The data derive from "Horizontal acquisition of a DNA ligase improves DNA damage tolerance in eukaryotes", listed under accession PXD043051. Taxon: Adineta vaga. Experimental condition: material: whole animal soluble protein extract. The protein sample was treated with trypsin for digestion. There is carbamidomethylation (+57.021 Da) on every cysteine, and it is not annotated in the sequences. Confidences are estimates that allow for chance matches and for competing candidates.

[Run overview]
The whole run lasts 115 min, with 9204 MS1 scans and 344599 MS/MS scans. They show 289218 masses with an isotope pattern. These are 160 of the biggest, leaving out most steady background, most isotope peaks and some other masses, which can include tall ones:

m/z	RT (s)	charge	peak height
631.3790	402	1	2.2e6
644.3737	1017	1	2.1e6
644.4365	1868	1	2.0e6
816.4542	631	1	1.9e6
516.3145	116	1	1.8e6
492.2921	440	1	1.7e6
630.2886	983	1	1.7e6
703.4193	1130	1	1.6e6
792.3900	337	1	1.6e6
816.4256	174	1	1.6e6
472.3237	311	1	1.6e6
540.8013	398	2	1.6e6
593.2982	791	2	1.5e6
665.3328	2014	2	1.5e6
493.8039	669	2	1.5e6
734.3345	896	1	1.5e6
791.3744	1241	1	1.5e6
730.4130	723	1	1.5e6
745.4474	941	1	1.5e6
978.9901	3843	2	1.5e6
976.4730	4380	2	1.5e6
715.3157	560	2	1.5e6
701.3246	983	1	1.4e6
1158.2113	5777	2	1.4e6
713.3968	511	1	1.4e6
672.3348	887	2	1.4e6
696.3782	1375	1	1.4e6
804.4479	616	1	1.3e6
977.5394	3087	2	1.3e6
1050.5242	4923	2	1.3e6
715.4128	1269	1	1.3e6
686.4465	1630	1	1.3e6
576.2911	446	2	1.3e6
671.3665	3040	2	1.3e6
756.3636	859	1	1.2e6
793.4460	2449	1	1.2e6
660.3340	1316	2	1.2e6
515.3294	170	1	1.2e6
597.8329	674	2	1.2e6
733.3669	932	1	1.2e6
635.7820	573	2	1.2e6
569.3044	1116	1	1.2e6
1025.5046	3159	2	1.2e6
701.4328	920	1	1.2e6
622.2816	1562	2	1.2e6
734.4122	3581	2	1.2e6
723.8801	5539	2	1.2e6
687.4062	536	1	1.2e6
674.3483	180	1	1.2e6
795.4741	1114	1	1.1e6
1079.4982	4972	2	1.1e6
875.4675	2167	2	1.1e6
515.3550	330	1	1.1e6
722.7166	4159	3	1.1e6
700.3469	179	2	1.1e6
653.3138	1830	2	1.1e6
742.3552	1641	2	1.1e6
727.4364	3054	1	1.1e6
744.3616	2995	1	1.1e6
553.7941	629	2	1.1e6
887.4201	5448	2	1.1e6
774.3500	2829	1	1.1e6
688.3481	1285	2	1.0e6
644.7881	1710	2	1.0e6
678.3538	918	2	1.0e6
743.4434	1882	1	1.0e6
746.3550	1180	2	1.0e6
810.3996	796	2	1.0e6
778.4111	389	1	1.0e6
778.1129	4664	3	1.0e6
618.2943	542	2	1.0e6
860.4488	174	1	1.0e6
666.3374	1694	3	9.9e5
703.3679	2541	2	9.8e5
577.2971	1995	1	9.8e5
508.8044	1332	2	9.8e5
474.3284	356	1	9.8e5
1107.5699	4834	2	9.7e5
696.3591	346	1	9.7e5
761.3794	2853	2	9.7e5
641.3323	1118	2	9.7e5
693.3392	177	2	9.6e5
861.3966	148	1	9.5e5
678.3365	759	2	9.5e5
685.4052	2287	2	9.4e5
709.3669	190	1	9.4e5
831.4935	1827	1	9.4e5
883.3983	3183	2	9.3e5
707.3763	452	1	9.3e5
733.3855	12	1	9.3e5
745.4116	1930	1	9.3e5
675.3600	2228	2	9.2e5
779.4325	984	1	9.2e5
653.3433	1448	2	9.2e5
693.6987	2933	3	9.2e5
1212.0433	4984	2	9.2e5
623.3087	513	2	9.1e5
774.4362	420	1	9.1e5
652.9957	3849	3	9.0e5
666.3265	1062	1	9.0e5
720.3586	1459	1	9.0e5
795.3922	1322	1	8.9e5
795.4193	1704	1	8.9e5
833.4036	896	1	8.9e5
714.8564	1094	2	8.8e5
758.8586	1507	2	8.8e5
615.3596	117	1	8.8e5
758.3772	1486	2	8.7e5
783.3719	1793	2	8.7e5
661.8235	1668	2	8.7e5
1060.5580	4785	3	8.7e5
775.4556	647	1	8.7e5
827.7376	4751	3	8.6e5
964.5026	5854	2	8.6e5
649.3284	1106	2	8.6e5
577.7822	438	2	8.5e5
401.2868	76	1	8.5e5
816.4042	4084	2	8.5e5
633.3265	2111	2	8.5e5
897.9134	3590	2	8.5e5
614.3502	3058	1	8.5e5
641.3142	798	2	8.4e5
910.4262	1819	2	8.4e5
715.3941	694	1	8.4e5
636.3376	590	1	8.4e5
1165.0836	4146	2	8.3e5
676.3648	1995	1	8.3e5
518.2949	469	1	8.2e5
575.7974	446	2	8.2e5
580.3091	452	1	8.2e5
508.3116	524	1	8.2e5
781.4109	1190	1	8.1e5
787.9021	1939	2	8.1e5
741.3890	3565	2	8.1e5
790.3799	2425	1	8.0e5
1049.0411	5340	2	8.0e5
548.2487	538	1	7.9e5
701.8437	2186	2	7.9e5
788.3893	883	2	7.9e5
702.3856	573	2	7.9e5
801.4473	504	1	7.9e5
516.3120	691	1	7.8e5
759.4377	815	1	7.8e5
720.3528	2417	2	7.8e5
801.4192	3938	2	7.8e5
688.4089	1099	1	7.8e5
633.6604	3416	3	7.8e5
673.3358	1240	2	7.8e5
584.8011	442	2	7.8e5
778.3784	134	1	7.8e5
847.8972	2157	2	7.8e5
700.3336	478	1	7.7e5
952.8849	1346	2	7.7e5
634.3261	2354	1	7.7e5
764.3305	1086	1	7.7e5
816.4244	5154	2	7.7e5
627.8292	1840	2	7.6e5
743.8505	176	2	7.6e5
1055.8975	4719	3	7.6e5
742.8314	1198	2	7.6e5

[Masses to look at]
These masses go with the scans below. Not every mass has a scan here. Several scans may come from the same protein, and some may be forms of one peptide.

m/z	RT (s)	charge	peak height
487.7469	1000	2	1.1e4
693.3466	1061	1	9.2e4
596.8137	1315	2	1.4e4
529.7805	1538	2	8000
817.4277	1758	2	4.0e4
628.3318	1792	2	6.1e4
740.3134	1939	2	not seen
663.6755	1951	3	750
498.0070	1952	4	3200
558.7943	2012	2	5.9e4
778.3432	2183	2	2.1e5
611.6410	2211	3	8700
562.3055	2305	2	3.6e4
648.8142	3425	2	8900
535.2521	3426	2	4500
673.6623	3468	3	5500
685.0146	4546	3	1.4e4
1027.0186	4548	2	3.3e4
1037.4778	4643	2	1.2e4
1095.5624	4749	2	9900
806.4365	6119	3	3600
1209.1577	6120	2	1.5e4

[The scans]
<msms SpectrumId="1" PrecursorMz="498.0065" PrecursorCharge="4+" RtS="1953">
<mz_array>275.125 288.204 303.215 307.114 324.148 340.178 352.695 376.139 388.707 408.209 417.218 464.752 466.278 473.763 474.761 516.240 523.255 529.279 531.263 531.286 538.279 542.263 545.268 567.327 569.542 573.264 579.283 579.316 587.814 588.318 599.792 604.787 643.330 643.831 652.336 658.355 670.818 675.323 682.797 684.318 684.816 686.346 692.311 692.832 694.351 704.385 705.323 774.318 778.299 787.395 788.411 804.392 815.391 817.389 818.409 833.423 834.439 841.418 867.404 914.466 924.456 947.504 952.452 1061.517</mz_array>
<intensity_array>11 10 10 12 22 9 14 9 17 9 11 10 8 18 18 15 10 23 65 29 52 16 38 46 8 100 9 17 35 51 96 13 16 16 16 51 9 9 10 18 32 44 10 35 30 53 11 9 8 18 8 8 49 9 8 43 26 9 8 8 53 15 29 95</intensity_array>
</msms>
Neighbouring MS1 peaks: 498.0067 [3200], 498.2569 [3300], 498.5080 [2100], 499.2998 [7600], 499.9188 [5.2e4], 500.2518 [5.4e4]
Assignment: TREEGLEVELEHTYKR, 99%
Source protein: THAP-type domain-containing protein (EDS130_LOCUS7170, A0A813VZV4, Adineta ricciae)
What each peak is:
303.215	y2 +KR
466.278	y3 +Y
567.327	y4 +T
704.385	y5 +H
352.695	y5++
833.423	y6 +E
417.218	y6++
473.763	y7++ +L
538.279	y8++ +E
587.814	y9++ +V
652.336	y10++ +E
516.240	b4
573.264	b5 +G
686.346	b6 +L
815.391	b7 +E
914.466	b8 +V
408.209	y6-H2O++
464.752	y7-H2O++
529.279	y8-H2O++
643.330	y10-H2O++
643.831	y10-NH3++
545.268	a5
658.355	a6
787.395	a7

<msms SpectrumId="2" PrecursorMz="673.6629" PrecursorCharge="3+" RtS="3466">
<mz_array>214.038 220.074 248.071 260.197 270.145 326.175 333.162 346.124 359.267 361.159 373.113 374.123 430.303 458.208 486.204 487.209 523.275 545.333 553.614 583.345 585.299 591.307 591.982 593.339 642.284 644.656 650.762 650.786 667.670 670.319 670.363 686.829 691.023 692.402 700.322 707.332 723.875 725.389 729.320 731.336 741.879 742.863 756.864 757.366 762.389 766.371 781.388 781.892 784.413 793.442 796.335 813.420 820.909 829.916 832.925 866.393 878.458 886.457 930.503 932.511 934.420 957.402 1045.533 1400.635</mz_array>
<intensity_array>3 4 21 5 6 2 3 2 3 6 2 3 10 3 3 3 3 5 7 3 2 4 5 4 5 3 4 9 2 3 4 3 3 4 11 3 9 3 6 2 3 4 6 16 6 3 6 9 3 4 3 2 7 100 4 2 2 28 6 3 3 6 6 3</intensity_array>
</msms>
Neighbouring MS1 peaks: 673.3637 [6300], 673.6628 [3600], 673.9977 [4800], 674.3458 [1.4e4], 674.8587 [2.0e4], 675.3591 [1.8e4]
Assignment: SCLPDCLKDHTFDAVLK, 99%
Source protein: CCR4-NOT transcription complex subunit 9 (BJG266_LOCUS14449, A0A814EJL6, Adineta steineri)
What each peak is:
260.197	y2 +LK
359.267	y3 +V
430.303	y4 +A
545.333	y5 +D
692.402	y6 +F
793.442	y7 +T
930.503	y8 +H
1045.533	y9 +D
523.275	y9++
723.875	y12++ +CLK
781.388	y13++ +D
829.916	y14++ +P
553.614	y14+++
886.457	y15++ +L
591.307	y15+++
644.656	y16+++ +C
248.071	b2 +SC
361.159	b3 +L
458.208	b4 +P
820.909	y14-H2O++
729.320	b12-NH3++
220.074	a2
333.162	a3
486.204	int(CLPD)
781.892	y13++ M+1

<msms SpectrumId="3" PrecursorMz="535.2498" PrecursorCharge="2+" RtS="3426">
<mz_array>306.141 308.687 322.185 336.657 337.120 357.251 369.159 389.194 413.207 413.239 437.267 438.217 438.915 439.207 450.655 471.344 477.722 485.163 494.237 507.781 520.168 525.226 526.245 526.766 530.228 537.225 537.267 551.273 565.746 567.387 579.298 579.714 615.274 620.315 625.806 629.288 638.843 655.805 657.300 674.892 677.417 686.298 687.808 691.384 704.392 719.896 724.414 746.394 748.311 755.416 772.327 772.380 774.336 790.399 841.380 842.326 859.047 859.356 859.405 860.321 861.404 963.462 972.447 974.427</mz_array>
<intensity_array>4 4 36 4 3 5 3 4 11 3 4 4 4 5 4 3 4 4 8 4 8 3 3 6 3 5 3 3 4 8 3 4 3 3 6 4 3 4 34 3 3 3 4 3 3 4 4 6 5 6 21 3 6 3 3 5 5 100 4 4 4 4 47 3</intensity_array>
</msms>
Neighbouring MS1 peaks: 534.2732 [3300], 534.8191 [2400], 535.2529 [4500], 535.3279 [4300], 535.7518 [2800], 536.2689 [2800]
Assignment: PLSDYGDFR, 99%
Source protein: THAP-type domain-containing protein (EDS130_LOCUS7170, A0A813VZV4, Adineta ricciae)
What each peak is:
322.185	y2 +FR
494.237	y4 +GD
657.300	y5 +Y
772.327	y6 +D
859.356	y7 +S
972.447	y8 +L
413.207	b4
748.311	b7 +YGD
842.326	y7-NH3
477.722	y8-H2O++
615.274	b6-H2O
526.245	parent-H2O++

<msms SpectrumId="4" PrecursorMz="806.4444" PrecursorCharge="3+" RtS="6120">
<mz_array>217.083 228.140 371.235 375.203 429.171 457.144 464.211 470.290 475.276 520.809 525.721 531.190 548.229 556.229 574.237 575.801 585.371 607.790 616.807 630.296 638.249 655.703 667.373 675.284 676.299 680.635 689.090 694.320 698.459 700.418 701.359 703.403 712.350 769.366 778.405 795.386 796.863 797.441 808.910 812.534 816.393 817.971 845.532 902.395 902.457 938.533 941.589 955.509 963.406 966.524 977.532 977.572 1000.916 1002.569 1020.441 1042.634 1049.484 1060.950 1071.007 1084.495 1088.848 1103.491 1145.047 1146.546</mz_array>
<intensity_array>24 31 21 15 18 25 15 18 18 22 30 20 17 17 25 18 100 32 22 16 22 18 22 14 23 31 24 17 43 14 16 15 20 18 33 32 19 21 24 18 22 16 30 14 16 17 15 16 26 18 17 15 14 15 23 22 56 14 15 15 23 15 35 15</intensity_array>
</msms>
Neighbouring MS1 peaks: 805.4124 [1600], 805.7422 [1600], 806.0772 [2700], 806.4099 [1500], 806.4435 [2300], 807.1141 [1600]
Assignment: TDETEVINFLLTTEIIPLSLR, 90%
Source protein: CCR4-NOT transcription complex subunit 9 (BJG266_LOCUS14449, A0A814EJL6, Adineta steineri)
What each peak is:
585.371	y5
698.459	y6 +I
217.083	b2 +TD
675.284	b6
1049.484	b9 +INF
977.572	y17-NH3++

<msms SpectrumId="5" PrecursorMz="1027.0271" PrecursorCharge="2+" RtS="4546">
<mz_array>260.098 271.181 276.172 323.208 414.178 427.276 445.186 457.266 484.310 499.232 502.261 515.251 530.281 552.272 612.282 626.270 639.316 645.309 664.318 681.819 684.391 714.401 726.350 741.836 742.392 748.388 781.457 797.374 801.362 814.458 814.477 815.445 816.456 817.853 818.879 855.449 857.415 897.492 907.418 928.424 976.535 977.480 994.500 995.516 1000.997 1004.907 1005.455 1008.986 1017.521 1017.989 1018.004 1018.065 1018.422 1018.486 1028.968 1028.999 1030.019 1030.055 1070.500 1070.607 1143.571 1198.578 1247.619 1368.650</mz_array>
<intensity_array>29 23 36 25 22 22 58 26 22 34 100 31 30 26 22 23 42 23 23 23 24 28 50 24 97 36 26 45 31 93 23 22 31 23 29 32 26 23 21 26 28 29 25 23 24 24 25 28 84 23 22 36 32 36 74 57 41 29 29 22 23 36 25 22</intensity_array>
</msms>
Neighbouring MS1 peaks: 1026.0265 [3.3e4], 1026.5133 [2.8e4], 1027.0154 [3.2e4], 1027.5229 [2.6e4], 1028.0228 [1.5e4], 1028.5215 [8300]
Assignment: VCNALALLQCIASHPETR, 99%
Source protein: CCR4-NOT transcription complex subunit 9 (BJG266_LOCUS14449, A0A814EJL6, Adineta steineri)
What each peak is:
276.172	y2 +TR
502.261	y4 +PE
639.316	y5 +H
726.350	y6 +S
797.374	y7 +A
1070.500	y9 +CI
1198.578	y10 +Q
748.388	y13++ +ALL
977.480	y17++
445.186	b4
742.392	b7 +LAL
1143.571	b10 +LQC
612.282	b6-NH3
714.401	a7
1018.004	parent-H2O++

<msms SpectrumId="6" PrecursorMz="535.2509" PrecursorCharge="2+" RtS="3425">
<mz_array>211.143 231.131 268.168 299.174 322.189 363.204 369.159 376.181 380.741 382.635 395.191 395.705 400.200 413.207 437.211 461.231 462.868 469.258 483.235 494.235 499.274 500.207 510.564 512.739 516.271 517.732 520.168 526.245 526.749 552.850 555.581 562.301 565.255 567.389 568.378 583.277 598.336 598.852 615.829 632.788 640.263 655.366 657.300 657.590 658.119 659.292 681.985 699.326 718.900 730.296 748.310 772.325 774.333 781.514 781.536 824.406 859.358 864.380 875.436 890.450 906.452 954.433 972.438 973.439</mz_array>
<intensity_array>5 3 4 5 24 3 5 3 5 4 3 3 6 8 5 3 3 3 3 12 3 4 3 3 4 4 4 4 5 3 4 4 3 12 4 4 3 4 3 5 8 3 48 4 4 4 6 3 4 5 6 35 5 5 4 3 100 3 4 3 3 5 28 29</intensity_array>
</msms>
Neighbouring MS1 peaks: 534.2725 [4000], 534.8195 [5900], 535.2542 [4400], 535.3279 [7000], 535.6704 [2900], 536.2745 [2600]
Same precursor as scan 3 and at about the same time. Recurring here: that scan's b4, b7, y2, y4, y5, y6, y7 and y8.
Assignment: PLSDYGDFR, 99%
Source protein: THAP-type domain-containing protein (EDS130_LOCUS7170, A0A813VZV4, Adineta ricciae)
What each peak is:
322.189	y2 +FR
437.211	y3 +D
494.235	y4 +G
657.300	y5 +Y
772.325	y6 +D
859.358	y7 +S
972.438	y8 +L
211.143	b2 +PL
413.207	b4 +SD
748.310	b7 +YGD
640.263	y5-NH3
954.433	y8-H2O
395.191	b4-H2O
730.296	b7-H2O
526.245	parent-H2O++
973.439	y8 M+1

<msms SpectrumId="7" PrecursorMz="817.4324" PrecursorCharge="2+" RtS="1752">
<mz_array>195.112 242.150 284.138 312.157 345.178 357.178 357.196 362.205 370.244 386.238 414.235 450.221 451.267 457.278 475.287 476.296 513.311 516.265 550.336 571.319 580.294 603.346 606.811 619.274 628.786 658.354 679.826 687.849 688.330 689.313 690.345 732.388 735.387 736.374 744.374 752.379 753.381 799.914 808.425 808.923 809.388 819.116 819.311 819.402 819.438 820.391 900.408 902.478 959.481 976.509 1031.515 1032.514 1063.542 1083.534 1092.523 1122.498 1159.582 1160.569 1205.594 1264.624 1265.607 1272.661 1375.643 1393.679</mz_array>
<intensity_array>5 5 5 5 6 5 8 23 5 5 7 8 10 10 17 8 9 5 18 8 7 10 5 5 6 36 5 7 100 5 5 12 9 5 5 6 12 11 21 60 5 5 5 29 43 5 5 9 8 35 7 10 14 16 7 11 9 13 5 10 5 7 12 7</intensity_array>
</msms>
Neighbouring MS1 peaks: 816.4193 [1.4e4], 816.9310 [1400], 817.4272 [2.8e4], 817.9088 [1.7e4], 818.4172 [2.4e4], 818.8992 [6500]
Assignment: KLQSNSPFEQINTK, 99%
Source protein: THAP-type domain-containing protein (EDS130_LOCUS7170, A0A813VZV4, Adineta ricciae)
What each peak is:
362.205	y3 +NTK
475.287	y4 +I
603.346	y5 +Q
732.388	y6 +E
976.509	y8 +PF
1063.542	y9 +S
1264.624	y11 +SN
753.381	y13++ +LQ
370.244	b3 +KLQ
457.278	b4 +S
571.319	b5 +N
658.354	b6 +S
902.478	b8 +PF
1031.515	b9 +E
516.265	b9++
1159.582	b10 +Q
580.294	b10++
1272.661	b11 +I
744.374	b13++ +NT
345.178	y3-NH3
959.481	y8-NH3
1160.569	y10-NH3
1375.643	y12-NH3
688.330	y12-NH3++
808.425	parent-H2O++
808.923	parent-NH3++
242.150	int(LQ)

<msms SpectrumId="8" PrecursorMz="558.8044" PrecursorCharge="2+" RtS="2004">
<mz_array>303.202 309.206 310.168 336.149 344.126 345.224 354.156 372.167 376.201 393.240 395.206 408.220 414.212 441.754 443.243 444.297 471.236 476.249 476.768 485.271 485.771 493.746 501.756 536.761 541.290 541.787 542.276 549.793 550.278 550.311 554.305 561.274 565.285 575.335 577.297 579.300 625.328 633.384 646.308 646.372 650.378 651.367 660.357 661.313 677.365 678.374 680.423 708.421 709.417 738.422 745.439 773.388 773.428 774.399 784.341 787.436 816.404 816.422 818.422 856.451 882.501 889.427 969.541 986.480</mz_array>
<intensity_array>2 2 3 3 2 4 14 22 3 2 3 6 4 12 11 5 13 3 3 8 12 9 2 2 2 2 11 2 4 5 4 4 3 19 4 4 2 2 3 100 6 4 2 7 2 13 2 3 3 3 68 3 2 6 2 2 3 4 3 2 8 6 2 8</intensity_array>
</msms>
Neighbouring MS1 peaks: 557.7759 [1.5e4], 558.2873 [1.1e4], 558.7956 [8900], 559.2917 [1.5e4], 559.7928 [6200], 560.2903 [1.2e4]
Assignment: FSHVAMVLGR, 99%
Source protein: CCR4-NOT transcription complex subunit 9 (BJG266_LOCUS14449, A0A814EJL6, Adineta steineri)
What each peak is:
345.224	y3 +LGR
444.297	y4 +V
575.335	y5 +M
646.372	y6 +A
745.439	y7 +V
882.501	y8 +H
441.754	y8++
969.541	y9 +S
485.271	y9++
372.167	b3 +FSH
471.236	b4 +V
542.276	b5 +A
443.243	b8++ +MVL
354.156	b3-H2O
549.793	parent-H2O++
395.206	int(SHVA)

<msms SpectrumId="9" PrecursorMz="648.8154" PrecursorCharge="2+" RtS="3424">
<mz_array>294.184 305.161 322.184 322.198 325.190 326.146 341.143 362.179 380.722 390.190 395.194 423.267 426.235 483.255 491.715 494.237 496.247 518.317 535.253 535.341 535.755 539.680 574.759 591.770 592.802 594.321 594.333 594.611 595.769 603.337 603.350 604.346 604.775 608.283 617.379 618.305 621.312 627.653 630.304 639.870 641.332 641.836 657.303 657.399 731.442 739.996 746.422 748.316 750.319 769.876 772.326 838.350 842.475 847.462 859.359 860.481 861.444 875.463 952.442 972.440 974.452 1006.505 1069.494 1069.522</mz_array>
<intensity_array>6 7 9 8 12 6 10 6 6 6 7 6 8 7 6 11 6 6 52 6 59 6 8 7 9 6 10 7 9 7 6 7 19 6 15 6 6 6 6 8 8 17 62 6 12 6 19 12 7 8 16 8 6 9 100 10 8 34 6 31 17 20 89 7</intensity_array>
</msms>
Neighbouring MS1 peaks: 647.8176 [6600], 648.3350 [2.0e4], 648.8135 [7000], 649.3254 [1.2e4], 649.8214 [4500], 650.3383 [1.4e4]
Against scan 6, this peptide measures about 227.13 Da heavier. The two peak together, so the shorter may have broken off the longer in the ion source. Shared peaks include that scan's y2, y4, y5, y6, y7 and y8.
Assignment: NLPLSDYGDFR, 99%
Source protein: THAP-type domain-containing protein (EDS130_LOCUS7170, A0A813VZV4, Adineta ricciae)
What each peak is:
322.184	y2 +FR
494.237	y4 +GD
657.303	y5 +Y
772.326	y6 +D
859.359	y7 +S
972.440	y8 +L
1069.494	y9 +P
535.253	y9++
325.190	b3 +NLP
305.161	y2-NH3
535.755	y9++ M+1

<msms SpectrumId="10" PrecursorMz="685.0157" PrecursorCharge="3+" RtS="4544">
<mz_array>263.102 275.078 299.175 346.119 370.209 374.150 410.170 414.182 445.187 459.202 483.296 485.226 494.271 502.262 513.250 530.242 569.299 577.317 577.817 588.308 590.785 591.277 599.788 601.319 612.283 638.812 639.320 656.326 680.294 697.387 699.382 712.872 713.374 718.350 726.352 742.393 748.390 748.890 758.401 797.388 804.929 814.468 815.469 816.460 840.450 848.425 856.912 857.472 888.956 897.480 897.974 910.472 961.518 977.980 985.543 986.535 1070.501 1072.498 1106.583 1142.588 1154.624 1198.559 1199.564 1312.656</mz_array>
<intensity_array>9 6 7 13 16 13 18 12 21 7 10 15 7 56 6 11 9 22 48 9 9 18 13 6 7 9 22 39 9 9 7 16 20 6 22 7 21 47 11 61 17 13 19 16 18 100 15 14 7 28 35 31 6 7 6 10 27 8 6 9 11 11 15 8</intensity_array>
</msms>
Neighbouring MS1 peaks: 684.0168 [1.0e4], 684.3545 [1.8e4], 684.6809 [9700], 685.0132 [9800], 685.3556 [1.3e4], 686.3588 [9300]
Same neutral mass as scan 5, at another charge and at about the same time. Shared peaks include scan 5's b7, y4, y5, y6, y7, y9, y10 and y13++.
Assignment: VCNALALLQCIASHPETR, 99%
Source protein: CCR4-NOT transcription complex subunit 9 (BJG266_LOCUS14449, A0A814EJL6, Adineta steineri)
What each peak is:
502.262	y4
639.320	y5 +H
726.352	y6 +S
797.388	y7 +A
910.472	y8 +I
1070.501	y9 +C
1198.559	y10 +Q
599.788	y10++
656.326	y11++ +L
712.872	y12++ +L
748.390	y13++ +A
804.929	y14++ +L
840.450	y15++ +A
897.480	y16++ +N
374.150	b3 +VCN
445.187	b4 +A
742.393	b7 +LAL
590.785	y10-H2O++
591.277	y10-NH3++
888.956	y16-NH3++
612.283	b6-NH3
275.078	int(CN)
346.119	int(CNA)
370.209	int(NALA)
459.202	int(CNAL)
713.374	y12++ M+1
897.974	y16++ M+1
1199.564	y10 M+1

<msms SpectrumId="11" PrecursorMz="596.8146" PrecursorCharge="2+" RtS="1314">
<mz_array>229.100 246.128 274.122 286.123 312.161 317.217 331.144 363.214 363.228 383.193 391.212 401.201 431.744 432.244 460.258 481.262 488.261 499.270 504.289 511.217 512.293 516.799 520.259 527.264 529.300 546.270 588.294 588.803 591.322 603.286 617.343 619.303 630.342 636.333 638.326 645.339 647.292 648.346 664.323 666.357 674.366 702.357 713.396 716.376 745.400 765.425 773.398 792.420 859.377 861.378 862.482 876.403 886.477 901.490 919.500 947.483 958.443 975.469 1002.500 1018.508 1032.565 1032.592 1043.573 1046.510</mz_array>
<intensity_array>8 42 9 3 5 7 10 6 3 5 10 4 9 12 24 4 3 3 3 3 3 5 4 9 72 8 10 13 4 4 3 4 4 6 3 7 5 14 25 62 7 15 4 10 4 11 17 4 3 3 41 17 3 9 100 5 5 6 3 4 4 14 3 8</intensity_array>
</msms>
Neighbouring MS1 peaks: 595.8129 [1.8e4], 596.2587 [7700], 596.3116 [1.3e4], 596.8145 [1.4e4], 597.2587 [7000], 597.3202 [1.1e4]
Assignment: CLGPVHPDVAK, 75%
What each peak is:
317.217	y3 +VAK
432.244	y4 +D
529.300	y5 +P
666.357	y6 +H
765.425	y7 +V
862.482	y8 +P
431.744	y8++
919.500	y9 +G
460.258	y9++
1032.592	y10 +L
516.799	y10++
274.122	b2 +CL
331.144	b3 +G
527.264	b5 +PV
664.323	b6 +H
876.403	b8 +PD
975.469	b9 +V
1046.510	b10 +A
648.346	y6-H2O
901.490	y9-H2O
246.128	a2
499.270	a5
636.333	a6
947.483	a9
1018.508	a10
588.294	parent-NH3++
383.193	int(PDVA)
546.270	int(PVHPD)
645.339	int(PVHPDV)

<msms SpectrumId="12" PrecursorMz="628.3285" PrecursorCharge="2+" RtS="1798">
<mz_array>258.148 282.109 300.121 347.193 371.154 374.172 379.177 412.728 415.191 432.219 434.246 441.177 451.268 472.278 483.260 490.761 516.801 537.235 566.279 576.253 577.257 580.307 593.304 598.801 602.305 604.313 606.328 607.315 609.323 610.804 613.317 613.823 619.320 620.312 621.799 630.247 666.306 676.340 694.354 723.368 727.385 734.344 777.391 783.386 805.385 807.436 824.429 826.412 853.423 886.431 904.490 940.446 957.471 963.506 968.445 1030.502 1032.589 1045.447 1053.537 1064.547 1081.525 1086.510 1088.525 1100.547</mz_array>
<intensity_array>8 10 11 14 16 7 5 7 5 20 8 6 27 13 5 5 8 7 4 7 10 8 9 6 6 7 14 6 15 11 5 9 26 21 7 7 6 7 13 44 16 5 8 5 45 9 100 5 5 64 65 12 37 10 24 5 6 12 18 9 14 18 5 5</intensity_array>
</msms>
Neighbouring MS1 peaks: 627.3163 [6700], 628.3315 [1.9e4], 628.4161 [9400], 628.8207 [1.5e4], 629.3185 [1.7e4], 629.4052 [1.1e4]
Assignment: SSTRPFEYLR, 99%
Source protein: CCR4-NOT transcription complex subunit 9 (BJG266_LOCUS14449, A0A814EJL6, Adineta steineri)
What each peak is:
451.268	y3 +YLR
580.307	y4 +E
727.385	y5 +F
824.429	y6 +P
490.761	y7++ +R
432.219	b4
676.340	b6 +PF
805.385	b7 +E
968.445	b8 +Y
1081.525	b9 +L
434.246	y3-NH3
963.506	y7-NH3
1064.547	y8-NH3
415.191	b4-NH3
777.391	a7
940.446	a8
1053.537	a9
619.320	parent-H2O++
374.172	int(PFE)
537.235	int(PFEY)

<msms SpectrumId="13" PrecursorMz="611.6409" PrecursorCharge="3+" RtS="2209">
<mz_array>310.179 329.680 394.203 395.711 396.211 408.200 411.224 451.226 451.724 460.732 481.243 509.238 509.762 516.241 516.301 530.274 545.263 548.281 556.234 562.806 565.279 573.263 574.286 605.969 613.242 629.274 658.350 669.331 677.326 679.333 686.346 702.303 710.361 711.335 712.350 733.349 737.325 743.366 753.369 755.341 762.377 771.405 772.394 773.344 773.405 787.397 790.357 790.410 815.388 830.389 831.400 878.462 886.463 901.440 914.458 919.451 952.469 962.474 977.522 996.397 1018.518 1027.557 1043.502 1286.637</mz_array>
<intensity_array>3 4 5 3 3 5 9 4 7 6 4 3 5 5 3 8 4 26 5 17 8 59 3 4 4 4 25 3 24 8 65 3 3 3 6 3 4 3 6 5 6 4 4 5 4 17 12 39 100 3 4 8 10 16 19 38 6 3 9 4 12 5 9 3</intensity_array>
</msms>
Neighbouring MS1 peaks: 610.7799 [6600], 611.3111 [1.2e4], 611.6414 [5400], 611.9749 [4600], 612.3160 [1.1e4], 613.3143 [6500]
Against scan 1, the neutral mass is about 156.10 Da lighter. Shared peaks include that scan's b4, b5, b6, b7 and b8. Shifted by that mass, divided by the ion's charge: scan 1's y3 to 310.179 (y2 here), y4 to 411.224 (y3 here), y5 to 548.281 (y4 here), y6 to 677.326 (y5 here), y7++ to 395.711 (y6++ here).
Assignment: TREEGLEVELEHTYK, 99%
Source protein: THAP-type domain-containing protein (EDS130_LOCUS7170, A0A813VZV4, Adineta ricciae)
What each peak is:
310.179	y2 +YK
411.224	y3 +T
548.281	y4 +H
677.326	y5 +E
790.410	y6 +L
395.711	y6++
919.451	y7 +E
1018.518	y8 +V
509.762	y8++
574.286	y9++ +E
516.241	b4
573.263	b5 +G
686.346	b6 +L
815.388	b7 +E
408.200	b7++
914.458	b8 +V
1043.502	b9 +E
762.377	b13++
394.203	y3-NH3
530.274	y4-H2O
772.394	y6-H2O
901.440	y7-H2O
451.226	y7-H2O++
451.724	y7-NH3++
565.279	y9-H2O++
556.234	b5-NH3
669.331	b6-NH3
753.369	b13-H2O++
658.350	a6
787.397	a7
886.463	a8
605.969	parent-NH3+++
481.243	int(LEHT)
509.238	int(ELEH)
396.211	y6++ M+1

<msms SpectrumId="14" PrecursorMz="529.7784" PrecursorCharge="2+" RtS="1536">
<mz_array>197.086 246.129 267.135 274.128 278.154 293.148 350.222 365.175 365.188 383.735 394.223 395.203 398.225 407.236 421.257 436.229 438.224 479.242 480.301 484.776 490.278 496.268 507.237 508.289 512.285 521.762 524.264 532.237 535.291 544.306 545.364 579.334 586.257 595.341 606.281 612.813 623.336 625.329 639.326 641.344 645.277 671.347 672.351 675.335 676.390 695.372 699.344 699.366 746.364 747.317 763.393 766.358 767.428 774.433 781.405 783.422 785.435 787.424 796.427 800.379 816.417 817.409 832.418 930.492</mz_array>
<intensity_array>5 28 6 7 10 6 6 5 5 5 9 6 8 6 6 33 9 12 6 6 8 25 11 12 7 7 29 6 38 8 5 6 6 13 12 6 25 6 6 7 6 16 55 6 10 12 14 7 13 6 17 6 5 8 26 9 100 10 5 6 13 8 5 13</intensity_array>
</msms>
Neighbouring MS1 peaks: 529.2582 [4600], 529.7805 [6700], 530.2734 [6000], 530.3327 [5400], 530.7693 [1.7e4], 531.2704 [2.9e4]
Assignment: CILHVASMK, 99%
Source protein: THAP-type domain-containing protein (EDS130_LOCUS7170, A0A813VZV4, Adineta ricciae)
What each peak is:
278.154	y2 +MK
365.188	y3 +S
436.229	y4 +A
535.291	y5 +V
672.351	y6 +H
785.435	y7 +L
524.264	b4
623.336	b5 +V
781.405	b7 +AS
767.428	y7-H2O
763.393	b7-H2O
246.129	a2
496.268	a4
595.341	a5
350.222	int(LHV)
395.203	int(HVAS)
421.257	int(LHVA)

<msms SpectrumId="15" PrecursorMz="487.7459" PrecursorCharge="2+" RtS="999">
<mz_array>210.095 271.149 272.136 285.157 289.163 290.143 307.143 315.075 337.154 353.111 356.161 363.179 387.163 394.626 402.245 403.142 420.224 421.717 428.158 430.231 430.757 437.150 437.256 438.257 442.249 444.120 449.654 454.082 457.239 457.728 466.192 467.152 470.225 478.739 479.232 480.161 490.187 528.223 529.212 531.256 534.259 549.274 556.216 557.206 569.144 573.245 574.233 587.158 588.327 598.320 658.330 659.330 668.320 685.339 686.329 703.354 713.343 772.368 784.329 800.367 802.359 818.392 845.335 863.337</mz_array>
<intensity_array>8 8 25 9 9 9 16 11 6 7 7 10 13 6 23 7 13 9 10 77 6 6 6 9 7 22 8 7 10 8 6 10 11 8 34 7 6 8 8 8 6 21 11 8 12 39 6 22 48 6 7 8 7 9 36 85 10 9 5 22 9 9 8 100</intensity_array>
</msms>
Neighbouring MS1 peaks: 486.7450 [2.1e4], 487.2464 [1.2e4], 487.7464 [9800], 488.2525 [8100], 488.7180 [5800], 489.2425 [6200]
Assignment: DRDWINR, 99%
Source protein: THAP-type domain-containing protein (EDS130_LOCUS7170, A0A813VZV4, Adineta ricciae)
What each peak is:
289.163	y2 +NR
402.245	y3 +I
588.327	y4 +W
703.354	y5 +D
430.231	y6++ +R
272.136	b2 +DR
387.163	b3 +D
573.245	b4 +W
686.329	b5 +I
800.367	b6 +N
685.339	y5-H2O
421.717	y6-NH3++
556.216	b4-NH3
668.320	b5-H2O
658.330	a5
478.739	parent-H2O++
479.232	parent-NH3++

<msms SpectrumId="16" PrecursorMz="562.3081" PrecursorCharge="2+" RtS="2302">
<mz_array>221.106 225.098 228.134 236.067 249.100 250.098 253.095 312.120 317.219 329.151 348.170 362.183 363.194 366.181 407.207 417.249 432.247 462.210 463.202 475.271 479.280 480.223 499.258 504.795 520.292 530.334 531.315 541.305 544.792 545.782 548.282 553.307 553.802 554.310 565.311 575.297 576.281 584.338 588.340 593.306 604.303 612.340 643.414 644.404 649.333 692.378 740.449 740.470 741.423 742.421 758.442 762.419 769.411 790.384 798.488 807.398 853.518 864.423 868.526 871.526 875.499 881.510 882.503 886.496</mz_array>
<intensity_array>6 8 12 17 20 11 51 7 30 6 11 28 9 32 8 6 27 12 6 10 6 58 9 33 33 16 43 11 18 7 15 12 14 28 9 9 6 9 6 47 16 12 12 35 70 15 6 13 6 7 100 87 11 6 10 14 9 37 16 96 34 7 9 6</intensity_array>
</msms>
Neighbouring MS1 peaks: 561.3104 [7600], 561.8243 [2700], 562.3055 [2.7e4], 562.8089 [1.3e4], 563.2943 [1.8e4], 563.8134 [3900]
Assignment: DHLNIVDGIK, 99%
Source protein: THAP-type domain-containing protein (EDS130_LOCUS7170, A0A813VZV4, Adineta ricciae)
What each peak is:
317.219	y3 +GIK
432.247	y4 +D
531.315	y5 +V
644.404	y6 +I
758.442	y7 +N
871.526	y8 +L
504.795	y9++ +H
253.095	b2 +DH
366.181	b3 +L
480.223	b4 +N
593.306	b5 +I
692.378	b6 +V
807.398	b7 +D
864.423	b8 +G
741.423	y7-NH3
853.518	y8-H2O
348.170	b3-H2O
462.210	b4-H2O
463.202	b4-NH3
575.297	b5-H2O
576.281	b5-NH3
790.384	b7-NH3
225.098	a2
565.311	a5
553.307	parent-H2O++
553.802	parent-NH3++
228.134	int(LN)

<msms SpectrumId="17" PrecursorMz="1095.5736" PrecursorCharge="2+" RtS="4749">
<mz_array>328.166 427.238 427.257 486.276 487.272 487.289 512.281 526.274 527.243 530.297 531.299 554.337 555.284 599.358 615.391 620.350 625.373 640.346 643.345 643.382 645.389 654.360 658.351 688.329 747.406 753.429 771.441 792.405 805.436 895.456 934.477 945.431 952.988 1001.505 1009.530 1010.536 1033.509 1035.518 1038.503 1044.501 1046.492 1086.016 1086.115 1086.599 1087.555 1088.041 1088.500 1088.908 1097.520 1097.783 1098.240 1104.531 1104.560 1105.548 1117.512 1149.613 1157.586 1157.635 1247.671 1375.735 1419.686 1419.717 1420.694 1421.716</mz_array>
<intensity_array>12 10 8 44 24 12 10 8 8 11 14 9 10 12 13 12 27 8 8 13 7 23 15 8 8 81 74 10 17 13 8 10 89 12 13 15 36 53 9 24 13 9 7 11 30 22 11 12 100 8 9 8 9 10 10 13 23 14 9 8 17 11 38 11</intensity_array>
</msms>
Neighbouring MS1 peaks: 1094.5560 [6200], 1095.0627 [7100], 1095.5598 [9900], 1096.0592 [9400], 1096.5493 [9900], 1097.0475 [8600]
Assignment: ATIPFLQPAFAPNASTQYPR, 90%
Source protein: THAP-type domain-containing protein (EDS130_LOCUS7170, A0A813VZV4, Adineta ricciae)
What each peak is:
1033.509	y9
952.988	y17++
1009.530	y18++ +I
530.297	b5
643.382	b6 +L
771.441	b7 +Q
1086.599	b10 +PAF
1157.635	b11 +A
895.456	y16-H2O++
625.373	b6-H2O
753.429	b7-H2O
615.391	a6
654.360	int(PFLQPA)

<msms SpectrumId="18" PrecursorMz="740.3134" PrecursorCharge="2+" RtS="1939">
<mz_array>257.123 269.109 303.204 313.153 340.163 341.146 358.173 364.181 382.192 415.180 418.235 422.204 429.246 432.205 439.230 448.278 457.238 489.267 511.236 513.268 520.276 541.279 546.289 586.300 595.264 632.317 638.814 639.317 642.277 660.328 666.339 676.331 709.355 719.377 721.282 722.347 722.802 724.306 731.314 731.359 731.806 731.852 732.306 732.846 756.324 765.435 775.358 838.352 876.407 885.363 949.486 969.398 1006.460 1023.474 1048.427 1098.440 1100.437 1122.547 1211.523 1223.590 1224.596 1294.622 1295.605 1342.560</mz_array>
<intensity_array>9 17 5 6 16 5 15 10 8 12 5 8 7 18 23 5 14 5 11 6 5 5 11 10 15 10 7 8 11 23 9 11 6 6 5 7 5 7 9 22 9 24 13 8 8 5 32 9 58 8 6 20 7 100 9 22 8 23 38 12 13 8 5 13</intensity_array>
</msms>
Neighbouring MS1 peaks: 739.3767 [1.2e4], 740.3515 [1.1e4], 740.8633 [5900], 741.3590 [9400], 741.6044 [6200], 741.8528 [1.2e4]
Assignment: HMLEMNEYPCR, 99%
Source protein: THAP-type domain-containing protein (EDS130_LOCUS7170, A0A813VZV4, Adineta ricciae)
What each peak is:
432.205	y3 +PCR
595.264	y4 +Y
724.306	y5 +E
838.352	y6 +N
969.398	y7 +M
1098.440	y8 +E
1211.523	y9 +L
1342.560	y10 +M
269.109	b2 +HM
382.192	b3 +L
511.236	b4 +E
642.277	b5 +M
756.324	b6 +N
885.363	b7 +E
1048.427	b8 +Y
415.180	y3-NH3
364.181	b3-H2O
731.314	parent-H2O++
731.806	parent-NH3++
732.306	parent-NH3++ M+1

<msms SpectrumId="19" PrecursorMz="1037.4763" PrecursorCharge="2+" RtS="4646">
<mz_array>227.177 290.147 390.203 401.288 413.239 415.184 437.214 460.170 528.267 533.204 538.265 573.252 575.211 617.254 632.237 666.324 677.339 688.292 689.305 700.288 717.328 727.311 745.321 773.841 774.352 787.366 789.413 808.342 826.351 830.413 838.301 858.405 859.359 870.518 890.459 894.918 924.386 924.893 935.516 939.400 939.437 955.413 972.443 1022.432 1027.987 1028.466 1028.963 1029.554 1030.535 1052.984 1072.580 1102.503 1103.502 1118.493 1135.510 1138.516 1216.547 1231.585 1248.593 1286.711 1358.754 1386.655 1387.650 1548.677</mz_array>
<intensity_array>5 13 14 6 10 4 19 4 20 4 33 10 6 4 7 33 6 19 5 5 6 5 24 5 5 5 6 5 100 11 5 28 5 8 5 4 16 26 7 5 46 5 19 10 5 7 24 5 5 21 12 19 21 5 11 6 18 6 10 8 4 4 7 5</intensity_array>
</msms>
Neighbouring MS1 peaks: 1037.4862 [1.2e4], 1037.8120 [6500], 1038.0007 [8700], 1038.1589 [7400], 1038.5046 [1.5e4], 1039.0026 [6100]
Assignment: ILADDCGLNYICQTFDR, 99%
Source protein: CCR4-NOT transcription complex subunit 9 (BJG266_LOCUS14449, A0A814EJL6, Adineta steineri)
What each peak is:
290.147	y2 +DR
437.214	y3 +F
538.265	y4 +T
666.324	y5 +Q
826.351	y6 +C
939.437	y7 +I
1102.503	y8 +Y
1216.547	y9 +N
1386.655	y11 +GL
773.841	y12++ +C
924.386	y15++ +ADD
227.177	b2 +IL
413.239	b4 +AD
528.267	b5 +D
688.292	b6 +C
745.321	b7 +G
858.405	b8 +L
972.443	b9 +N
1135.510	b10 +Y
1248.593	b11 +I
808.342	y6-H2O
727.311	b7-H2O
955.413	b9-NH3
1118.493	b10-NH3
1231.585	b11-NH3
717.328	a7
830.413	a8
1028.466	parent-H2O++
1028.963	parent-NH3++
415.184	int(LADD)
924.893	y15++ M+1
1103.502	y8 M+1

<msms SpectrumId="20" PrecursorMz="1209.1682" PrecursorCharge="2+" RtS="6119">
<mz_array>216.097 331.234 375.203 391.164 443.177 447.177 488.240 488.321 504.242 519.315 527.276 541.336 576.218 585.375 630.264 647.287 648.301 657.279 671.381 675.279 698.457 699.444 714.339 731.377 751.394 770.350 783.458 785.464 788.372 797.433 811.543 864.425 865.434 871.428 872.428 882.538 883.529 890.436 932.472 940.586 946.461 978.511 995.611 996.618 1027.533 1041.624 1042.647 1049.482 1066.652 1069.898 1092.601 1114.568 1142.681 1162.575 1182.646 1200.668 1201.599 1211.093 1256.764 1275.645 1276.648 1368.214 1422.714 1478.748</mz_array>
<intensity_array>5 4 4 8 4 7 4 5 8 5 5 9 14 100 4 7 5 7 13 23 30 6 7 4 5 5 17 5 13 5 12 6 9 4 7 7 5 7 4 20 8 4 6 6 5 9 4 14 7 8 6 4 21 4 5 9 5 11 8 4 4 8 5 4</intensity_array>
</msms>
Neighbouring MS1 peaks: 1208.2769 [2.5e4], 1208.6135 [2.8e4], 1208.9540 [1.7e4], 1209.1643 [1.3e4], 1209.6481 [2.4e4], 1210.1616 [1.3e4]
The same neutral mass as scan 4, at another charge and at about the same time. Recurring here: that scan's b6, b9, y5 and y6.
Assignment: TDETEVINFLLTTEIIPLSLR, 99%
Source protein: CCR4-NOT transcription complex subunit 9 (BJG266_LOCUS14449, A0A814EJL6, Adineta steineri)
What each peak is:
488.321	y4
585.375	y5 +P
698.457	y6 +I
811.543	y7 +I
940.586	y8 +E
1041.624	y9 +T
1142.681	y10 +T
447.177	b4
576.218	b5 +E
675.279	b6 +V
788.372	b7 +I
1049.482	b9 +NF
1162.575	b10 +L
1275.645	b11 +L
657.279	b6-H2O
647.287	a6
375.203	int(INF)
1276.648	b11 M+1

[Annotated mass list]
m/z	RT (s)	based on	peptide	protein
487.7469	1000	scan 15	DRDWINR	THAP-type domain-containing protein (A0A813VZV4)
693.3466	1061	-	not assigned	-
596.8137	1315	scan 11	CLGPVHPDVAK (uncertain)	-
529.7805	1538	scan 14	CILHVASMK	THAP-type domain-containing protein (A0A813VZV4)
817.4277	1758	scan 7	KLQSNSPFEQINTK	THAP-type domain-containing protein (A0A813VZV4)
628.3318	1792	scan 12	SSTRPFEYLR	CCR4-NOT transcription complex subunit 9 (A0A814EJL6)
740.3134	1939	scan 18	HMLEMNEYPCR	THAP-type domain-containing protein (A0A813VZV4)
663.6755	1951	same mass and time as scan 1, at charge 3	TREEGLEVELEHTYKR	THAP-type domain-containing protein (A0A813VZV4)
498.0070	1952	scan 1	TREEGLEVELEHTYKR	THAP-type domain-containing protein (A0A813VZV4)
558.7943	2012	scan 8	FSHVAMVLGR	CCR4-NOT transcription complex subunit 9 (A0A814EJL6)
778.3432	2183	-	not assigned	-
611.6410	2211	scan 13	TREEGLEVELEHTYK	THAP-type domain-containing protein (A0A813VZV4)
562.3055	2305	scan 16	DHLNIVDGIK	THAP-type domain-containing protein (A0A813VZV4)
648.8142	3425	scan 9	NLPLSDYGDFR	THAP-type domain-containing protein (A0A813VZV4)
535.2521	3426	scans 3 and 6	PLSDYGDFR	THAP-type domain-containing protein (A0A813VZV4)
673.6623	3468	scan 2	SCLPDCLKDHTFDAVLK	CCR4-NOT transcription complex subunit 9 (A0A814EJL6)
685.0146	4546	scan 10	VCNALALLQCIASHPETR	CCR4-NOT transcription complex subunit 9 (A0A814EJL6)
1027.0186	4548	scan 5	VCNALALLQCIASHPETR	CCR4-NOT transcription complex subunit 9 (A0A814EJL6)
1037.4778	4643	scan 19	ILADDCGLNYICQTFDR	CCR4-NOT transcription complex subunit 9 (A0A814EJL6)
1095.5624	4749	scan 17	ATIPFLQPAFAPNASTQYPR	THAP-type domain-containing protein (A0A813VZV4)
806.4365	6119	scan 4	TDETEVINFLLTTEIIPLSLR	CCR4-NOT transcription complex subunit 9 (A0A814EJL6)
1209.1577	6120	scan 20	TDETEVINFLLTTEIIPLSLR	CCR4-NOT transcription complex subunit 9 (A0A814EJL6)

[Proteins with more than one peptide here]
- Scans 1, 3, 6, 7, 9, 13, 14, 15, 16, 17 and 18: 10 peptides of THAP-type domain-containing protein (EDS130_LOCUS7170, A0A813VZV4, Adineta ricciae). These scans cover residues 764-770, 850-869, 883-898, 911-921, 961-974, 996-1006, 1115-1123 and 1129-1138 of its 1185 residues.
- Scans 2, 4, 5, 8, 10, 12, 19 and 20: 6 peptides of CCR4-NOT transcription complex subunit 9 (BJG266_LOCUS14449, A0A814EJL6, Adineta steineri). These scans cover residues 134-151, 171-180, 193-213, 233-259 and 295-311 of its 361 residues.